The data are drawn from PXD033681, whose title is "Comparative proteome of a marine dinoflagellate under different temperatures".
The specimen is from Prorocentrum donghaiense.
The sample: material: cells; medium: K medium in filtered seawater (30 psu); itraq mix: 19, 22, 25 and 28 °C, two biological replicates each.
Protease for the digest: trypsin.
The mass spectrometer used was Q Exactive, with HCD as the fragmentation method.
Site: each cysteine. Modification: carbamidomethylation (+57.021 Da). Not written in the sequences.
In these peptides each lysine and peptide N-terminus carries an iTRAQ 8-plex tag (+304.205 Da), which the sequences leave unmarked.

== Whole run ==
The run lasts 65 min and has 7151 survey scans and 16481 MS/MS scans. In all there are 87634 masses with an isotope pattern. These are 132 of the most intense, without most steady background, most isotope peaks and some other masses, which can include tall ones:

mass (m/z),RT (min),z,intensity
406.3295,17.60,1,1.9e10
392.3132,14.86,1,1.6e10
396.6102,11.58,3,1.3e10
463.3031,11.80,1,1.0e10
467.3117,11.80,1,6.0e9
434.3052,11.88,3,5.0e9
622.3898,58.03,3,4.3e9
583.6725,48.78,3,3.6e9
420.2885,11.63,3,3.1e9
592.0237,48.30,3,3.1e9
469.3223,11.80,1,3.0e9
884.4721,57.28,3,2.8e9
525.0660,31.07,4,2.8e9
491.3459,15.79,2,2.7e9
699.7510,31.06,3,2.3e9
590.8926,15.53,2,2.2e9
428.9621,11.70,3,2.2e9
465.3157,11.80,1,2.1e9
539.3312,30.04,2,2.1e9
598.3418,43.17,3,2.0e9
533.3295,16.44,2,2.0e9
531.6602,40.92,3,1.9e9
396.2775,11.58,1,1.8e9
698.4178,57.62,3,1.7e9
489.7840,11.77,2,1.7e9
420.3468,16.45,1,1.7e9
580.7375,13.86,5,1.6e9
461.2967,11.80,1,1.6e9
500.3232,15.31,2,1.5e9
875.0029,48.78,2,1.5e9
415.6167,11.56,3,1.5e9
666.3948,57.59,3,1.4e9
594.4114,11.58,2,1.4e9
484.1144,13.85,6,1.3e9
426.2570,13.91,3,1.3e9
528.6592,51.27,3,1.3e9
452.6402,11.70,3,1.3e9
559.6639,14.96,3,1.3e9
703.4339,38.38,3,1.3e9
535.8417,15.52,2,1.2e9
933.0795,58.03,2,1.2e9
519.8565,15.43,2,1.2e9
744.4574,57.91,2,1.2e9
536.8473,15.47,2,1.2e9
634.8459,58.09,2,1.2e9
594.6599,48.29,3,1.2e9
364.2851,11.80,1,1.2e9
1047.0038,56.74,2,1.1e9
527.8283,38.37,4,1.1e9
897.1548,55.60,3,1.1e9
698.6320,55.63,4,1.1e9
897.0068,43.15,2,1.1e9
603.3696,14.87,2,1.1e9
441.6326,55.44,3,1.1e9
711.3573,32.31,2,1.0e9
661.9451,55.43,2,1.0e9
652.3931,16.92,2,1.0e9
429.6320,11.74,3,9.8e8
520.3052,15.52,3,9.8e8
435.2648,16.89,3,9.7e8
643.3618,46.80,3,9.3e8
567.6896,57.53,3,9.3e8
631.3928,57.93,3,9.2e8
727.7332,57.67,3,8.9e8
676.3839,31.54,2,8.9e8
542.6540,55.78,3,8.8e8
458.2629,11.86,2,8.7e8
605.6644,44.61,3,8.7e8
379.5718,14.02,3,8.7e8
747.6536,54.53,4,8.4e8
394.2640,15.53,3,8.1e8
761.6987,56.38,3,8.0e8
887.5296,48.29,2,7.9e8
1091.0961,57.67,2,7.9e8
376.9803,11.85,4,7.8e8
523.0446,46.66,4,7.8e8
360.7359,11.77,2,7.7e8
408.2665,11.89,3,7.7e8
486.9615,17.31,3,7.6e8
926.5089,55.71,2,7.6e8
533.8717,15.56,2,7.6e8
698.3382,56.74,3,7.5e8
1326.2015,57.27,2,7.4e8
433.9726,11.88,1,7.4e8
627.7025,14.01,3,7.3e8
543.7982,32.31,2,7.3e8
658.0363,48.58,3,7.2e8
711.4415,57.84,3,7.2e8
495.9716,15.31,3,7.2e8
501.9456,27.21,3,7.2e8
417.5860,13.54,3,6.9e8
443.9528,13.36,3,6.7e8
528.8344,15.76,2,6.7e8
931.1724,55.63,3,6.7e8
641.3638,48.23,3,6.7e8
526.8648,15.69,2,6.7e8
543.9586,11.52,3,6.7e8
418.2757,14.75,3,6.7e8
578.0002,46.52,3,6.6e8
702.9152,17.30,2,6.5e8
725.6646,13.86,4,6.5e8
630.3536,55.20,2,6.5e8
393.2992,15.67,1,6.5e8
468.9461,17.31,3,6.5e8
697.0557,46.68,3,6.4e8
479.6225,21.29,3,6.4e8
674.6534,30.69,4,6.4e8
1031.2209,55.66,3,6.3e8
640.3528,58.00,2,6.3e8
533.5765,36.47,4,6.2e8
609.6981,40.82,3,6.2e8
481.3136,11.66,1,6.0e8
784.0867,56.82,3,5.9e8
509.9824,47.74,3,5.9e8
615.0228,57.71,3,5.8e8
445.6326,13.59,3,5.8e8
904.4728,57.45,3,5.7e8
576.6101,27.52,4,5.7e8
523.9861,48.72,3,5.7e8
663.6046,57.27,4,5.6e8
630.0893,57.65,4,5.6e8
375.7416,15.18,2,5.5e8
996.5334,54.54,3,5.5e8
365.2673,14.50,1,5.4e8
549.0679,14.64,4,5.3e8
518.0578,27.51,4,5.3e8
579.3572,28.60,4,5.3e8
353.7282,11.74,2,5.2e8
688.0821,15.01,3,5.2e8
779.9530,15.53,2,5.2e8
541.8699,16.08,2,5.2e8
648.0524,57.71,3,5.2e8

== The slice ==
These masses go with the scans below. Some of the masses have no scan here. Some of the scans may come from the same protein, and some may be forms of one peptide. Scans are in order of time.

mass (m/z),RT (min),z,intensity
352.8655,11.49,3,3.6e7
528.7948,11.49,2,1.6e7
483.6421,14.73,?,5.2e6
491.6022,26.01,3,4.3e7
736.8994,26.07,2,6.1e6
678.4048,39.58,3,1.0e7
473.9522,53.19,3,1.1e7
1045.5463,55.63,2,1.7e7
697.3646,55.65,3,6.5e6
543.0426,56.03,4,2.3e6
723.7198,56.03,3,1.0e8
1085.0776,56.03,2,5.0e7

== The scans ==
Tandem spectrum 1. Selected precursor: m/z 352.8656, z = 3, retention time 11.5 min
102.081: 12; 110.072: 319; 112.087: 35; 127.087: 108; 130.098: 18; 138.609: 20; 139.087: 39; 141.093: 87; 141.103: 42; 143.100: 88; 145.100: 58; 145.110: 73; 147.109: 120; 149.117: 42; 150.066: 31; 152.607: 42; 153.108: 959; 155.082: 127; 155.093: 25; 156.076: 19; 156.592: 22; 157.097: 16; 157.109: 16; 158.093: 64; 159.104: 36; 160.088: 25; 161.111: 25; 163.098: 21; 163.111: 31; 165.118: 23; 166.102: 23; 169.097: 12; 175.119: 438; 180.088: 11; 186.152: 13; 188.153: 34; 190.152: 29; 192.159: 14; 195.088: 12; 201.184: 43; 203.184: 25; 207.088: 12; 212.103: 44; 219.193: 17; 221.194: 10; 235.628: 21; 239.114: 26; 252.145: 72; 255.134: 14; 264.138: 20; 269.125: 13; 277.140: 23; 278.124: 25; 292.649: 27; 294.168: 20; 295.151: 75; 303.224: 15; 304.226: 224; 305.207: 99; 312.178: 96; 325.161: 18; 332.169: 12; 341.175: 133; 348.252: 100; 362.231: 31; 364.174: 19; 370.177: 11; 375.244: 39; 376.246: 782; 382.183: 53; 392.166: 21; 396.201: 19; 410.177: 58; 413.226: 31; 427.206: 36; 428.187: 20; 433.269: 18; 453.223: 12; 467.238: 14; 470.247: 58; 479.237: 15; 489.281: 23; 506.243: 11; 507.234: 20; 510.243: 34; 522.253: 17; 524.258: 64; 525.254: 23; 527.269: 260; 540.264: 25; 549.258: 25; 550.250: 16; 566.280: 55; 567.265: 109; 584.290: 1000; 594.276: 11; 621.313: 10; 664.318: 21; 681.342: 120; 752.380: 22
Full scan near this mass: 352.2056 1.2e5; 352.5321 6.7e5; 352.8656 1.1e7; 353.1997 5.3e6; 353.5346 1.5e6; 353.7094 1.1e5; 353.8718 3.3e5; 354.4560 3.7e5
Annotation: 175.119 (y1+ +R), 312.178 (y2+ +H), 156.592 (y2++), 413.226 (y3+ +T), 470.247 (y4+ +G), 235.628 (y4++), 527.269 (y5+ +G), 264.138 (y5++), 584.290 (y6+ +G), 292.649 (y6++), 681.342 (y7+ +P), 341.175 (y7++), 376.246 (b1+ +A), 157.109 (y1-H2O+), 158.093 (y1-NH3+), 294.168 (y2-H2O+), 295.151 (y2-NH3+), 396.201 (y3-NH3+), 453.223 (y4-NH3+), 510.243 (y5-NH3+), 255.134 (y5-H2O++), 566.280 (y6-H2O+), 567.265 (y6-NH3+), 664.318 (y7-NH3+), 332.169 (y7-H2O++), 348.252 (a1+), 127.087 (int PG-CO), 155.082 (int PG), 212.103 (int PGG), 239.114 (int TH), 269.125 (int PGGG), 507.234 (int PGGGTH), 110.072 (imm H), 112.087 (imm R-NH3)
Best candidate: APGGGTHR
Estimated probability: 99%

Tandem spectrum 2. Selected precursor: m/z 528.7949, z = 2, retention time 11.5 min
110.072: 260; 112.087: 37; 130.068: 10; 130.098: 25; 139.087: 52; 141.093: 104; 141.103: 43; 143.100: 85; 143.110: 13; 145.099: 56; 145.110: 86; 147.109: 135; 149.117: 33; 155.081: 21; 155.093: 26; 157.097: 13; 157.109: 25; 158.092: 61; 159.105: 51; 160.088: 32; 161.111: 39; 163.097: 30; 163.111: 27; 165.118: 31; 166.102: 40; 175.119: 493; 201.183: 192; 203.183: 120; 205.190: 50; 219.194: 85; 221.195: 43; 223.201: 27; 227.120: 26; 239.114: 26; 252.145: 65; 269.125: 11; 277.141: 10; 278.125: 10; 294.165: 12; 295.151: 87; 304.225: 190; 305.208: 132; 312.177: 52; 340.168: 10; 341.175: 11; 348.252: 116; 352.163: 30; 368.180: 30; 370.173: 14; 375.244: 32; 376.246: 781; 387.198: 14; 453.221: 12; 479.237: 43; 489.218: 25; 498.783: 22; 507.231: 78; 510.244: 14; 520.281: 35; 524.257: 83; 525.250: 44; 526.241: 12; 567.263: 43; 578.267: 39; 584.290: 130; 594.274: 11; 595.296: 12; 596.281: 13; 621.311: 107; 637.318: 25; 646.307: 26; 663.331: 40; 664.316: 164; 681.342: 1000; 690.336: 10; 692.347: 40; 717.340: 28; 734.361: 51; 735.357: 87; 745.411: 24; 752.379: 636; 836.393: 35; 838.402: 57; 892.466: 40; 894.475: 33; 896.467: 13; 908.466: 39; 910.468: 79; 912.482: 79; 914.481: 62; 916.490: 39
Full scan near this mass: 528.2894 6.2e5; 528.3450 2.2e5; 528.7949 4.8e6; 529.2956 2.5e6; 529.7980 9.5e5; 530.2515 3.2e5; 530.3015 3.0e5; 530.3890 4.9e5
The same neutral mass as scan 1, in a different charge state and at about the same time. Recurring here: that scan's b1+, y1+, y2+, y6+, y7+ and y7++.
Annotation: 175.119 (y1+ +R), 312.177 (y2+ +H), 584.290 (y6+), 681.342 (y7+ +P), 341.175 (y7++), 376.246 (b1+ +A), 745.411 (b6+), 157.109 (y1-H2O+), 158.092 (y1-NH3+), 294.165 (y2-H2O+), 295.151 (y2-NH3+), 453.221 (y4-NH3+), 510.244 (y5-NH3+), 567.263 (y6-NH3+), 663.331 (y7-H2O+), 664.316 (y7-NH3+), 348.252 (a1+), 520.281 (precursor-NH3++), 155.081 (int PG), 239.114 (int TH), 269.125 (int PGGG), 370.173 (int PGGGT), 507.231 (int PGGGTH), 110.072 (imm H), 112.087 (imm R-NH3)
Best candidate: APGGGTHR
Estimated probability: 80%

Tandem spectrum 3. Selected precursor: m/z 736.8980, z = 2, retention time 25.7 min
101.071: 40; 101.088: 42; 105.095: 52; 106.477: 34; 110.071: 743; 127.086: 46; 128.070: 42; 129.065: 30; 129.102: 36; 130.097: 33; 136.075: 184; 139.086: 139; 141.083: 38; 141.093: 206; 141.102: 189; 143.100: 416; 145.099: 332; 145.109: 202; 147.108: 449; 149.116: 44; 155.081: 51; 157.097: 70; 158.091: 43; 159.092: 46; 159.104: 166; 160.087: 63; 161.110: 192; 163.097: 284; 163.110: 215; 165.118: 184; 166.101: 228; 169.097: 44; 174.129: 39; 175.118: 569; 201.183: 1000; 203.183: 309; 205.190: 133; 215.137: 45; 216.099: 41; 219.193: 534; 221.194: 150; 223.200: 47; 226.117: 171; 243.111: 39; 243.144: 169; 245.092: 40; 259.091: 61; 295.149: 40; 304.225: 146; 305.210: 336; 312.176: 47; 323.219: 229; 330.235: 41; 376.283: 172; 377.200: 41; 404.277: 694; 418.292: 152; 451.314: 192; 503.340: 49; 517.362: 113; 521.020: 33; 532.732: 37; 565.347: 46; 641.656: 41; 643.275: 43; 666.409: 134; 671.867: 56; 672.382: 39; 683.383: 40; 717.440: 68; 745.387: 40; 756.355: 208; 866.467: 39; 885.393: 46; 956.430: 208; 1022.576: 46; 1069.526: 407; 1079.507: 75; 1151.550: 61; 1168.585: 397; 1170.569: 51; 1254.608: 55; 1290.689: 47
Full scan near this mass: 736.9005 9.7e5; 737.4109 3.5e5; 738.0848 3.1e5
Annotation: 175.118 (y1+ +R), 312.176 (y2+ +H), 643.275 (y5+ +GCN), 756.355 (y6+ +I), 885.393 (y7+ +E), 956.430 (y8+ +A), 1069.526 (y9+ +I), 404.277 (b1+ +V), 517.362 (b2+ +I), 717.440 (b4+ +AE), 158.091 (y1-NH3+), 295.149 (y2-NH3+), 376.283 (a1+), 110.071 (imm H), 305.210 (cleaved tag)
Best candidate: VIAEIGCNHR
Estimated probability: 99%

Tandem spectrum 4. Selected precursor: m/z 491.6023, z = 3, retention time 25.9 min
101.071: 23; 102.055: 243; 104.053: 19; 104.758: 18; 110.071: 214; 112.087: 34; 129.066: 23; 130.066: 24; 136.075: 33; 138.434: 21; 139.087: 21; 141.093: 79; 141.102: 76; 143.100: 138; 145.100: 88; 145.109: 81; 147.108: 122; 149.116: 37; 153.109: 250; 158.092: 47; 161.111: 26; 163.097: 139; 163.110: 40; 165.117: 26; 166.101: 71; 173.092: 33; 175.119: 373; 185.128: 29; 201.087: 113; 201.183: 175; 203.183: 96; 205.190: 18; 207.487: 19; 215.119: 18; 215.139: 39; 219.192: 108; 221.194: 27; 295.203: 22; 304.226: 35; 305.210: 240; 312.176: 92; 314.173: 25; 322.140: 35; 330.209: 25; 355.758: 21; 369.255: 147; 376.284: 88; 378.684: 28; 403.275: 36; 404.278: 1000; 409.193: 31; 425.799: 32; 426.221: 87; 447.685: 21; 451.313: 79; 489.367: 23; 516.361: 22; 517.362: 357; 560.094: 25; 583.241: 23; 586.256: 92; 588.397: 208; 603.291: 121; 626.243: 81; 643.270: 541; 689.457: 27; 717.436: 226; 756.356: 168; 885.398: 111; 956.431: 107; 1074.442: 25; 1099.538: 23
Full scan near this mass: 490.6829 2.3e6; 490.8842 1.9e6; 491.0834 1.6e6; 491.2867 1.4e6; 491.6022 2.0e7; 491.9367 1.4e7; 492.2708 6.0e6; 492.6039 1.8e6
Same neutral mass as scan 3, at another charge and at about the same time. Recurring here: that scan's b2+, b4+, y1+, y2+, y5+, y6+, y7+ and y8+.
Annotation: 175.119 (y1+ +R), 312.176 (y2+ +H), 426.221 (y3+ +N), 586.256 (y4+ +C), 643.270 (y5+ +G), 322.140 (y5++), 756.356 (y6+ +I), 378.684 (y6++), 885.398 (y7+ +E), 956.431 (y8+ +A), 404.278 (b1+ +V), 517.362 (b2+ +I), 588.397 (b3+ +A), 717.436 (b4+ +E), 158.092 (y1-NH3+), 409.193 (y3-NH3+), 626.243 (y5-NH3+), 376.284 (a1+), 489.367 (a2+), 173.092 (int AE-CO), 185.128 (int IA), 201.087 (int AE), 102.055 (imm E), 110.071 (imm H), 112.087 (imm R-NH3), 305.210 (cleaved tag)
Best candidate: VIAEIGCNHR
Estimated probability: 99%

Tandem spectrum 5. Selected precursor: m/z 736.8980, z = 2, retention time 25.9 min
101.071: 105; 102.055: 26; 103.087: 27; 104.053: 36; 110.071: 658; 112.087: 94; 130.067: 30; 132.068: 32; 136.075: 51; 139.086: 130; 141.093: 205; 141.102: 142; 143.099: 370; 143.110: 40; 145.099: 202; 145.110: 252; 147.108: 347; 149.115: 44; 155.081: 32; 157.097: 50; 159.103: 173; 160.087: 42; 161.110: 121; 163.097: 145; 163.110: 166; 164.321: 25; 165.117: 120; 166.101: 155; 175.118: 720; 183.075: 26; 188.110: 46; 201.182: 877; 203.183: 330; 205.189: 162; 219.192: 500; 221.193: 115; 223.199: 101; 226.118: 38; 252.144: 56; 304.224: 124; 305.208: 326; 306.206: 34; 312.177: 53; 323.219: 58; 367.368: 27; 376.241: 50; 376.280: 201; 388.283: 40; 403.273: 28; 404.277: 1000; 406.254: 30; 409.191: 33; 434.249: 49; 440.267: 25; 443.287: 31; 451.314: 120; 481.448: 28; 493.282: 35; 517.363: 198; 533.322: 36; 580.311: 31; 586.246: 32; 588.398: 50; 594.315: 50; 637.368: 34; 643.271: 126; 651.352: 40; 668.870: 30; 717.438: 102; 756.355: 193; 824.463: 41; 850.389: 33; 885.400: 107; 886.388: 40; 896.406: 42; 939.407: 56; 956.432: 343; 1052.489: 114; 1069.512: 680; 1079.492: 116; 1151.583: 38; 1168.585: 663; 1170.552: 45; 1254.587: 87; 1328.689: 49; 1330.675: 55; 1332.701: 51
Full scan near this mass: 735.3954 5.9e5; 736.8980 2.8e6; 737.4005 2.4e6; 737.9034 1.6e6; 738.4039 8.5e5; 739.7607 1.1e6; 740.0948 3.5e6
The same precursor as scan 3 and at about the same time. Shared peaks include scan 3's b4+, y1+, y2+, y5+, y6+, y7+, y8+ and y9+.
Annotation: 175.118 (y1+ +R), 312.177 (y2+ +H), 586.246 (y4+ +CN), 643.271 (y5+ +G), 756.355 (y6+ +I), 885.400 (y7+ +E), 956.432 (y8+ +A), 1069.512 (y9+ +I), 404.277 (b1+ +V), 517.363 (b2+ +I), 588.398 (b3+ +A), 717.438 (b4+ +E), 409.191 (y3-NH3+), 939.407 (y8-NH3+), 1052.489 (y9-NH3+), 376.280 (a1+), 102.055 (imm E), 110.071 (imm H), 112.087 (imm R-NH3)
Best candidate: VIAEIGCNHR
Estimated probability: 99%

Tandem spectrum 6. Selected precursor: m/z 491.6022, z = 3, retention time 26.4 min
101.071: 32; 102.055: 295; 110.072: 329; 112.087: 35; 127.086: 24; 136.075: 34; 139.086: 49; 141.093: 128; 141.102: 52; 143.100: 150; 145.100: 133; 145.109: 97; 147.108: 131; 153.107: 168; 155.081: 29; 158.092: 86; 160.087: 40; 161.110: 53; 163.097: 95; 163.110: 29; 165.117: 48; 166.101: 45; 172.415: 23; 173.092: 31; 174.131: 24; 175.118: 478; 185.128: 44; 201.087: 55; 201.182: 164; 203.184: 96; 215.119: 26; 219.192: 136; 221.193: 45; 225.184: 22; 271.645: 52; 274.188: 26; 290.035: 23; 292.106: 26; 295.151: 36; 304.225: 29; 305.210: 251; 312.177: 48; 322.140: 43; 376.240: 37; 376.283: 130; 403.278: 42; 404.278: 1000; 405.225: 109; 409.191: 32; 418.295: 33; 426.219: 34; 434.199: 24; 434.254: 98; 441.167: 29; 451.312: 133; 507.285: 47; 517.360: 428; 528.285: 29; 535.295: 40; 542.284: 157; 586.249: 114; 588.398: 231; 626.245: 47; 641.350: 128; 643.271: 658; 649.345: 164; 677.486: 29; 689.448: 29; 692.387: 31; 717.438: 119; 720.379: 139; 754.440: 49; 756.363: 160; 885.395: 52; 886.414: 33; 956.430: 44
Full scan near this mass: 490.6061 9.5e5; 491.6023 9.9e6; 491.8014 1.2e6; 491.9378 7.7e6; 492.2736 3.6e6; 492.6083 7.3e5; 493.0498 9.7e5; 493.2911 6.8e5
Same precursor as scan 4. Recurring here: that scan's y2+, y3+, y4+, y5+, y5++, y6+, y7+ and y8+.
Annotation: 175.118 (y1+ +R), 312.177 (y2+ +H), 426.219 (y3+ +N), 586.249 (y4+ +C), 643.271 (y5+ +G), 322.140 (y5++), 756.363 (y6+ +I), 885.395 (y7+ +E), 956.430 (y8+ +A), 404.278 (b1+ +V), 517.360 (b2+ +I), 588.398 (b3+ +A), 717.438 (b4+ +E), 158.092 (y1-NH3+), 295.151 (y2-NH3+), 409.191 (y3-NH3+), 626.245 (y5-NH3+), 434.199 (y7-H2O++), 376.283 (a1+), 689.448 (a4+), 173.092 (int AE-CO), 185.128 (int IA), 201.087 (int AE), 102.055 (imm E), 110.072 (imm H), 112.087 (imm R-NH3), 305.210 (cleaved tag)
Best candidate: VIAEIGCNHR
Estimated probability: 99%

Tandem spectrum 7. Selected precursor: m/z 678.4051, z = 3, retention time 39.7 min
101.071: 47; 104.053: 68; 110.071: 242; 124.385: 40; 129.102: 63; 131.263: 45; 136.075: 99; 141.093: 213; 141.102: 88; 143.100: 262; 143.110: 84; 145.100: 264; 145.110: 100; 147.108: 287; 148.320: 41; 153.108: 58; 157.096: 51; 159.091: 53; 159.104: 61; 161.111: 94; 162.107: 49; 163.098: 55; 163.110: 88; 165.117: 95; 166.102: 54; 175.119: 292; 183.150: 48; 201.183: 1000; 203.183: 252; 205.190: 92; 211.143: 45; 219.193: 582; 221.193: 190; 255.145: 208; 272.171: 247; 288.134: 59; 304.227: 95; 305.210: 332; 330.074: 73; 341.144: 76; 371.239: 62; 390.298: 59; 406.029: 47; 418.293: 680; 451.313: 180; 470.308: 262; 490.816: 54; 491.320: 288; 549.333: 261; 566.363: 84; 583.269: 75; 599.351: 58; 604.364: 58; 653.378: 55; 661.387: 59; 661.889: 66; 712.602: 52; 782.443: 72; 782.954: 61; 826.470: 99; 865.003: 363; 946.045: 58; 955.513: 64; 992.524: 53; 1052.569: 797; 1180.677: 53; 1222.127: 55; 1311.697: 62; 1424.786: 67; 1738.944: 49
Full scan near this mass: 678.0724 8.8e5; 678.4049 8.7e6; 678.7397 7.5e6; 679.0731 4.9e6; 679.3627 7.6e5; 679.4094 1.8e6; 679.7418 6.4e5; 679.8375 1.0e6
Annotation: no ion series assigned
Best candidate: no reliable match

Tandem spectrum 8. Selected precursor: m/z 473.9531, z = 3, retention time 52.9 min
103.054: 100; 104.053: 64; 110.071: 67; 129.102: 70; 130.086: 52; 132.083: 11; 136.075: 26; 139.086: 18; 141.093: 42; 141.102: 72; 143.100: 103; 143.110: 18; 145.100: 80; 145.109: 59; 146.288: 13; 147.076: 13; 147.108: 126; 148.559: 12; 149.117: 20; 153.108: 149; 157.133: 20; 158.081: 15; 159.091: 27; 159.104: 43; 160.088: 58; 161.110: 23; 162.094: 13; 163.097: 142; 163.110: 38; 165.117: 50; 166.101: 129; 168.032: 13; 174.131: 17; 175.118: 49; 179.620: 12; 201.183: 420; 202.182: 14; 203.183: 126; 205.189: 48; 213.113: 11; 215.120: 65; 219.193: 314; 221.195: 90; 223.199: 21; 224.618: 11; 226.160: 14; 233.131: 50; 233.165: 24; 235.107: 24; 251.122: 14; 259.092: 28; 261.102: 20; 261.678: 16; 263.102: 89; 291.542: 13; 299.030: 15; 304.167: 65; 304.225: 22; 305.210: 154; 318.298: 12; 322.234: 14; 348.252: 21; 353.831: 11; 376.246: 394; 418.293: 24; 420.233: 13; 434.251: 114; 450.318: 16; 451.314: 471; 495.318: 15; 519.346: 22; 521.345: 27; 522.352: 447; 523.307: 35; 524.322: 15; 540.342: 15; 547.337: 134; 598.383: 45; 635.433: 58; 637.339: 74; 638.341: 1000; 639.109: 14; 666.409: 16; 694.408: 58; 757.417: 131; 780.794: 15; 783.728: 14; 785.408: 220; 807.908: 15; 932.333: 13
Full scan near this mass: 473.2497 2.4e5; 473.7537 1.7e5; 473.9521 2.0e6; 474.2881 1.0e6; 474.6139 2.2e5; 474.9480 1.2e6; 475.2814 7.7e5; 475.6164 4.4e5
Annotation: 451.314 (y1+ +K), 226.160 (y1++), 522.352 (y2+ +A), 261.678 (y2++), 635.433 (y3+ +L), 376.246 (b1+ +A), 523.307 (b2+ +F), 638.341 (b3+ +D), 785.408 (b4+ +F), 348.252 (a1+), 495.318 (a2+), 757.417 (a4+), 305.210 (cleaved tag)
Best candidate: AFDFLAK
Estimated probability: 50%

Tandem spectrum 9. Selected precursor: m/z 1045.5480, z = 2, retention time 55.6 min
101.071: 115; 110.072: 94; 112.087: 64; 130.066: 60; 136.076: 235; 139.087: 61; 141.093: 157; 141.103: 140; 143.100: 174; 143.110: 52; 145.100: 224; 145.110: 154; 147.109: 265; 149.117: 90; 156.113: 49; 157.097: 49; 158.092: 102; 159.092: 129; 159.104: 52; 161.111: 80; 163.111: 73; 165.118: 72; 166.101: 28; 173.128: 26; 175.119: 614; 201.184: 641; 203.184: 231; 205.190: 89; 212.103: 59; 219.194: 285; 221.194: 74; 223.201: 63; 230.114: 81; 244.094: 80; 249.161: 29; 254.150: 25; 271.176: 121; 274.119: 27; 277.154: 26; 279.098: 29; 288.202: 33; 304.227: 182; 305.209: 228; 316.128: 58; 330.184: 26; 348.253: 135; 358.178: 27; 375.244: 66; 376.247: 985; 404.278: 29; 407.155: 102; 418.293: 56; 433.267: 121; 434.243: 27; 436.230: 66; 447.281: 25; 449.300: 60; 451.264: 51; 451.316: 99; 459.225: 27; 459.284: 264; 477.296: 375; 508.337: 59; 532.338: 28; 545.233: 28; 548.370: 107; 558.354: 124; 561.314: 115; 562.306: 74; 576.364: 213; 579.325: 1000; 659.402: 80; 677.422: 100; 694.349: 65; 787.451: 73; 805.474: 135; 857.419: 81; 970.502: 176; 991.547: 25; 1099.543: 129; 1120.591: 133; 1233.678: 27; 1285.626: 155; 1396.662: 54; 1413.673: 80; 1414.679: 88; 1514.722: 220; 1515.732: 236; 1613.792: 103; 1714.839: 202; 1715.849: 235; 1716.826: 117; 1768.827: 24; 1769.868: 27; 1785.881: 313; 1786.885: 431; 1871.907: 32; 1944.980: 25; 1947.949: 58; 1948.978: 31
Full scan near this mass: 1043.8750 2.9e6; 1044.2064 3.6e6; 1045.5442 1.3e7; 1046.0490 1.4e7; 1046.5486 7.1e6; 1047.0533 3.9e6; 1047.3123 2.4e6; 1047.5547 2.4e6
Annotation: 175.119 (y1+ +R), 288.202 (y2+ +I), 451.264 (y3+ +Y), 579.325 (y4+ +Q), 694.349 (y5+ +D), 857.419 (y6+ +Y), 970.502 (y7+ +I), 1099.543 (y8+ +E), 1285.626 (y9+ +W), 1413.673 (y10+ +Q), 1514.722 (y11+ +T), 1613.792 (y12+ +V), 1714.839 (y13+ +T), 376.247 (b1+ +A), 477.296 (b2+ +T), 576.364 (b3+ +V), 677.422 (b4+ +T), 805.474 (b5+ +Q), 991.547 (b6+ +W), 1120.591 (b7+ +E), 1233.678 (b8+ +I), 158.092 (y1-NH3+), 271.176 (y2-NH3+), 434.243 (y3-NH3+), 561.314 (y4-H2O+), 562.306 (y4-NH3+), 1396.662 (y10-NH3+), 459.284 (b2-H2O+), 558.354 (b3-H2O+), 659.402 (b4-H2O+), 787.451 (b5-H2O+), 1785.881 (b12-NH3+), 348.253 (a1+), 449.300 (a2+), 548.370 (a3+), 212.103 (int TQ-H2O), 230.114 (int TQ), 244.094 (int DQ), 249.161 (int IY-CO), 277.154 (int IY), 279.098 (int YD), 316.128 (int WE), 407.155 (int YDQ), 545.233 (int TQWE), 101.071 (imm Q), 112.087 (imm R-NH3), 136.076 (imm Y), 159.092 (imm W), 1414.679 (y10+ 13C), 1515.732 (y11+ 13C), 1715.849 (y13+ 13C), 1786.885 (b12-NH3+ 13C)
Best candidate: ATVTQWEIYDQYIR
Estimated probability: 99%

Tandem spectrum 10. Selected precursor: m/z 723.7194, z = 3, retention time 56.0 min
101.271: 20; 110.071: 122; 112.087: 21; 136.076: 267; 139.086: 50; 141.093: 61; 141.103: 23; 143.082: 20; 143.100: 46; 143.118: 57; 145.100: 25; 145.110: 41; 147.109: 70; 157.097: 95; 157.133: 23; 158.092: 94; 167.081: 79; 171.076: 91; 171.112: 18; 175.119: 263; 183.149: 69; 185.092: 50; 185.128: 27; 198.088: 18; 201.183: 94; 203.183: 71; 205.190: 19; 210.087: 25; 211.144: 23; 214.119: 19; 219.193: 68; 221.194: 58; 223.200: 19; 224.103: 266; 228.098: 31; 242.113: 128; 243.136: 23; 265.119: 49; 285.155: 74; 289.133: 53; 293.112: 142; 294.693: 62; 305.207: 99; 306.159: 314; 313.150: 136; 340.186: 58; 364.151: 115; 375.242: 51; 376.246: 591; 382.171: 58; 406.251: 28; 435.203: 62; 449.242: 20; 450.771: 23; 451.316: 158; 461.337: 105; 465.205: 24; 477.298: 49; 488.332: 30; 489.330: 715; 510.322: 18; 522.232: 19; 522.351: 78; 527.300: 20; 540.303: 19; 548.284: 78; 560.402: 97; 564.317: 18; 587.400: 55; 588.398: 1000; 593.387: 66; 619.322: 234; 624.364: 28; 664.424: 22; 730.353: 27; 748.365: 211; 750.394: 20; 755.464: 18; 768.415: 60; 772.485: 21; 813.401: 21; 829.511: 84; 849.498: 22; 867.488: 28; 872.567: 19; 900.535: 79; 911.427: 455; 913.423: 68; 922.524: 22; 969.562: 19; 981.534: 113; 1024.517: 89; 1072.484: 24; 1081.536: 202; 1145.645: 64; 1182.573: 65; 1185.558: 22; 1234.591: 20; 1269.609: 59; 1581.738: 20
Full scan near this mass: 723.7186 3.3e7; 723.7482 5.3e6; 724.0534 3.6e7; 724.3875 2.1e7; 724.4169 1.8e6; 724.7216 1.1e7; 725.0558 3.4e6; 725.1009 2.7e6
Annotation: 175.119 (y1+ +R), 306.159 (y2+ +M), 435.203 (y3+ +E), 548.284 (y4+ +L), 619.322 (y5+ +A), 748.365 (y6+ +E), 911.427 (y7+ +Y), 1024.517 (y8+ +I), 1081.536 (y9+ +G), 1182.573 (y10+ +T), 1269.609 (y11+ +S), 1581.738 (y15+), 376.246 (b1+ +A), 489.330 (b2+ +I), 588.398 (b3+ +V), 772.485 (b5+ +PS), 829.511 (b6+ +G), 900.535 (b7+ +A), 1145.645 (b10+ +STG), 158.092 (y1-NH3+), 289.133 (y2-NH3+), 730.353 (y6-H2O+), 969.562 (b8-H2O+), 461.337 (a2+), 560.402 (a3+), 143.118 (int GI-CO), 157.097 (int PS-CO), 157.133 (int AL-CO), 167.081 (int PS-H2O), 171.112 (int GI), 185.092 (int PS), 185.128 (int AL), 224.103 (int PSG-H2O), 242.113 (int PSG), 243.136 (int LE), 265.119 (int YE-CO), 293.112 (int YE), 313.150 (int PSGA), 364.151 (int YEA), 112.087 (imm R-NH3), 136.076 (imm Y)
Best candidate: AIVPSGASTGIYEALEMR
Estimated probability: 99%

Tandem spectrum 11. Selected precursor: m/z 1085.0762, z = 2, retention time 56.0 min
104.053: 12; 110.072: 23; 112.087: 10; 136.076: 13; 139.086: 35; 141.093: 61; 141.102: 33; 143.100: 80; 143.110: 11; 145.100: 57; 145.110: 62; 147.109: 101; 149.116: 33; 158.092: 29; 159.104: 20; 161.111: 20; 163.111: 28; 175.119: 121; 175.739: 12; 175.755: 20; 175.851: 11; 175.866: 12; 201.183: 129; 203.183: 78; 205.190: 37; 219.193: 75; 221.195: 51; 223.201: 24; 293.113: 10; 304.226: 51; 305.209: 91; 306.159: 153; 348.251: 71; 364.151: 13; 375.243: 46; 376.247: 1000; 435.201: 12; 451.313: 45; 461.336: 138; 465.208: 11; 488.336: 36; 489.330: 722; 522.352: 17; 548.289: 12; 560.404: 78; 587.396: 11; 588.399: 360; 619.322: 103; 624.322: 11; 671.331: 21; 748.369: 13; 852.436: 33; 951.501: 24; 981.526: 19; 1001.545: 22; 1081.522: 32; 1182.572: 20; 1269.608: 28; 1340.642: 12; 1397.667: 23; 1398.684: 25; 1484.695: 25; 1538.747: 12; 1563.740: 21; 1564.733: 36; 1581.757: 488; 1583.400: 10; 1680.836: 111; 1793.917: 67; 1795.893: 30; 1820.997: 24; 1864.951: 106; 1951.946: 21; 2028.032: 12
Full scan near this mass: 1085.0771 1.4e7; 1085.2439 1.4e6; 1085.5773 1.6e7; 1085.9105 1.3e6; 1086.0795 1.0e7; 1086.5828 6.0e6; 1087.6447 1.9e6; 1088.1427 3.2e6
Same neutral mass as scan 10, at another charge and at about the same time. The peaks in common include scan 10's y3+, y4+, y5+, y6+, y9+, y10+, y11+ and y15+.
Annotation: 175.119 (y1+ +R), 306.159 (y2+ +M), 435.201 (y3+ +E), 548.289 (y4+ +L), 619.322 (y5+ +A), 748.369 (y6+ +E), 1081.522 (y9+ +GIY), 1182.572 (y10+ +T), 1269.608 (y11+ +S), 1340.642 (y12+ +A), 1397.667 (y13+ +G), 1484.695 (y14+ +S), 1581.757 (y15+ +P), 1680.836 (y16+ +V), 1793.917 (y17+ +I), 376.247 (b1+ +A), 489.330 (b2+ +I), 588.399 (b3+ +V), 158.092 (y1-NH3+), 1563.740 (y15-H2O+), 1564.733 (y15-NH3+), 348.251 (a1+), 461.336 (a2+), 560.404 (a3+), 293.113 (int YE), 364.151 (int YEA), 104.053 (imm M), 112.087 (imm R-NH3), 136.076 (imm Y), 305.209 (cleaved tag)
Best candidate: AIVPSGASTGIYEALEMR
Estimated probability: 99%

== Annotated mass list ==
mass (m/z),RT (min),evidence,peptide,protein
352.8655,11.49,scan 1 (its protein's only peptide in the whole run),APGGGTHR,Large ribosomal subunit protein uL4 C-terminal domain-containing protein (A0ABN9WXH7) (rests on one peptide)
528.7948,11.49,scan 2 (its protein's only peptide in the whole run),APGGGTHR (uncertain),"Large ribosomal subunit protein uL4 C-terminal domain-containing protein (A0ABN9WXH7), if the peptide is right (rests on one peptide)"
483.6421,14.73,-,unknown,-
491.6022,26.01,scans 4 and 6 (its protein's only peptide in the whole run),VIAEIGCNHR,PseI/NeuA/B-like domain-containing protein (A0ABN9WID4) (rests on one peptide)
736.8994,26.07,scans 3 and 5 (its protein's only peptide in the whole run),VIAEIGCNHR,PseI/NeuA/B-like domain-containing protein (A0ABN9WID4) (rests on one peptide)
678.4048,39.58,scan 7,unknown,-
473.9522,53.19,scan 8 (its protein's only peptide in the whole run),AFDFLAK (only a guess),"Uncharacterized protein (A0ABN9UWJ4), if the peptide is right (rests on one peptide)"
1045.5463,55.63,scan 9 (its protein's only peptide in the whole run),ATVTQWEIYDQYIR,Pre-mRNA-splicing factor SLU7 (A0ABN9WFX2) (rests on one peptide)
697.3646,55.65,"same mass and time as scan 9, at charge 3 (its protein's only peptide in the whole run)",ATVTQWEIYDQYIR,Pre-mRNA-splicing factor SLU7 (A0ABN9WFX2) (rests on one peptide)
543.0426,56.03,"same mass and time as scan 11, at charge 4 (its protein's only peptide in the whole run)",AIVPSGASTGIYEALEMR,phosphopyruvate hydratase (A0ABN9UTW9) (rests on one peptide)
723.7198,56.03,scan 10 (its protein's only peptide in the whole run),AIVPSGASTGIYEALEMR,phosphopyruvate hydratase (A0ABN9UTW9) (rests on one peptide)
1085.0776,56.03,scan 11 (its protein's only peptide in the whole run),AIVPSGASTGIYEALEMR,phosphopyruvate hydratase (A0ABN9UTW9) (rests on one peptide)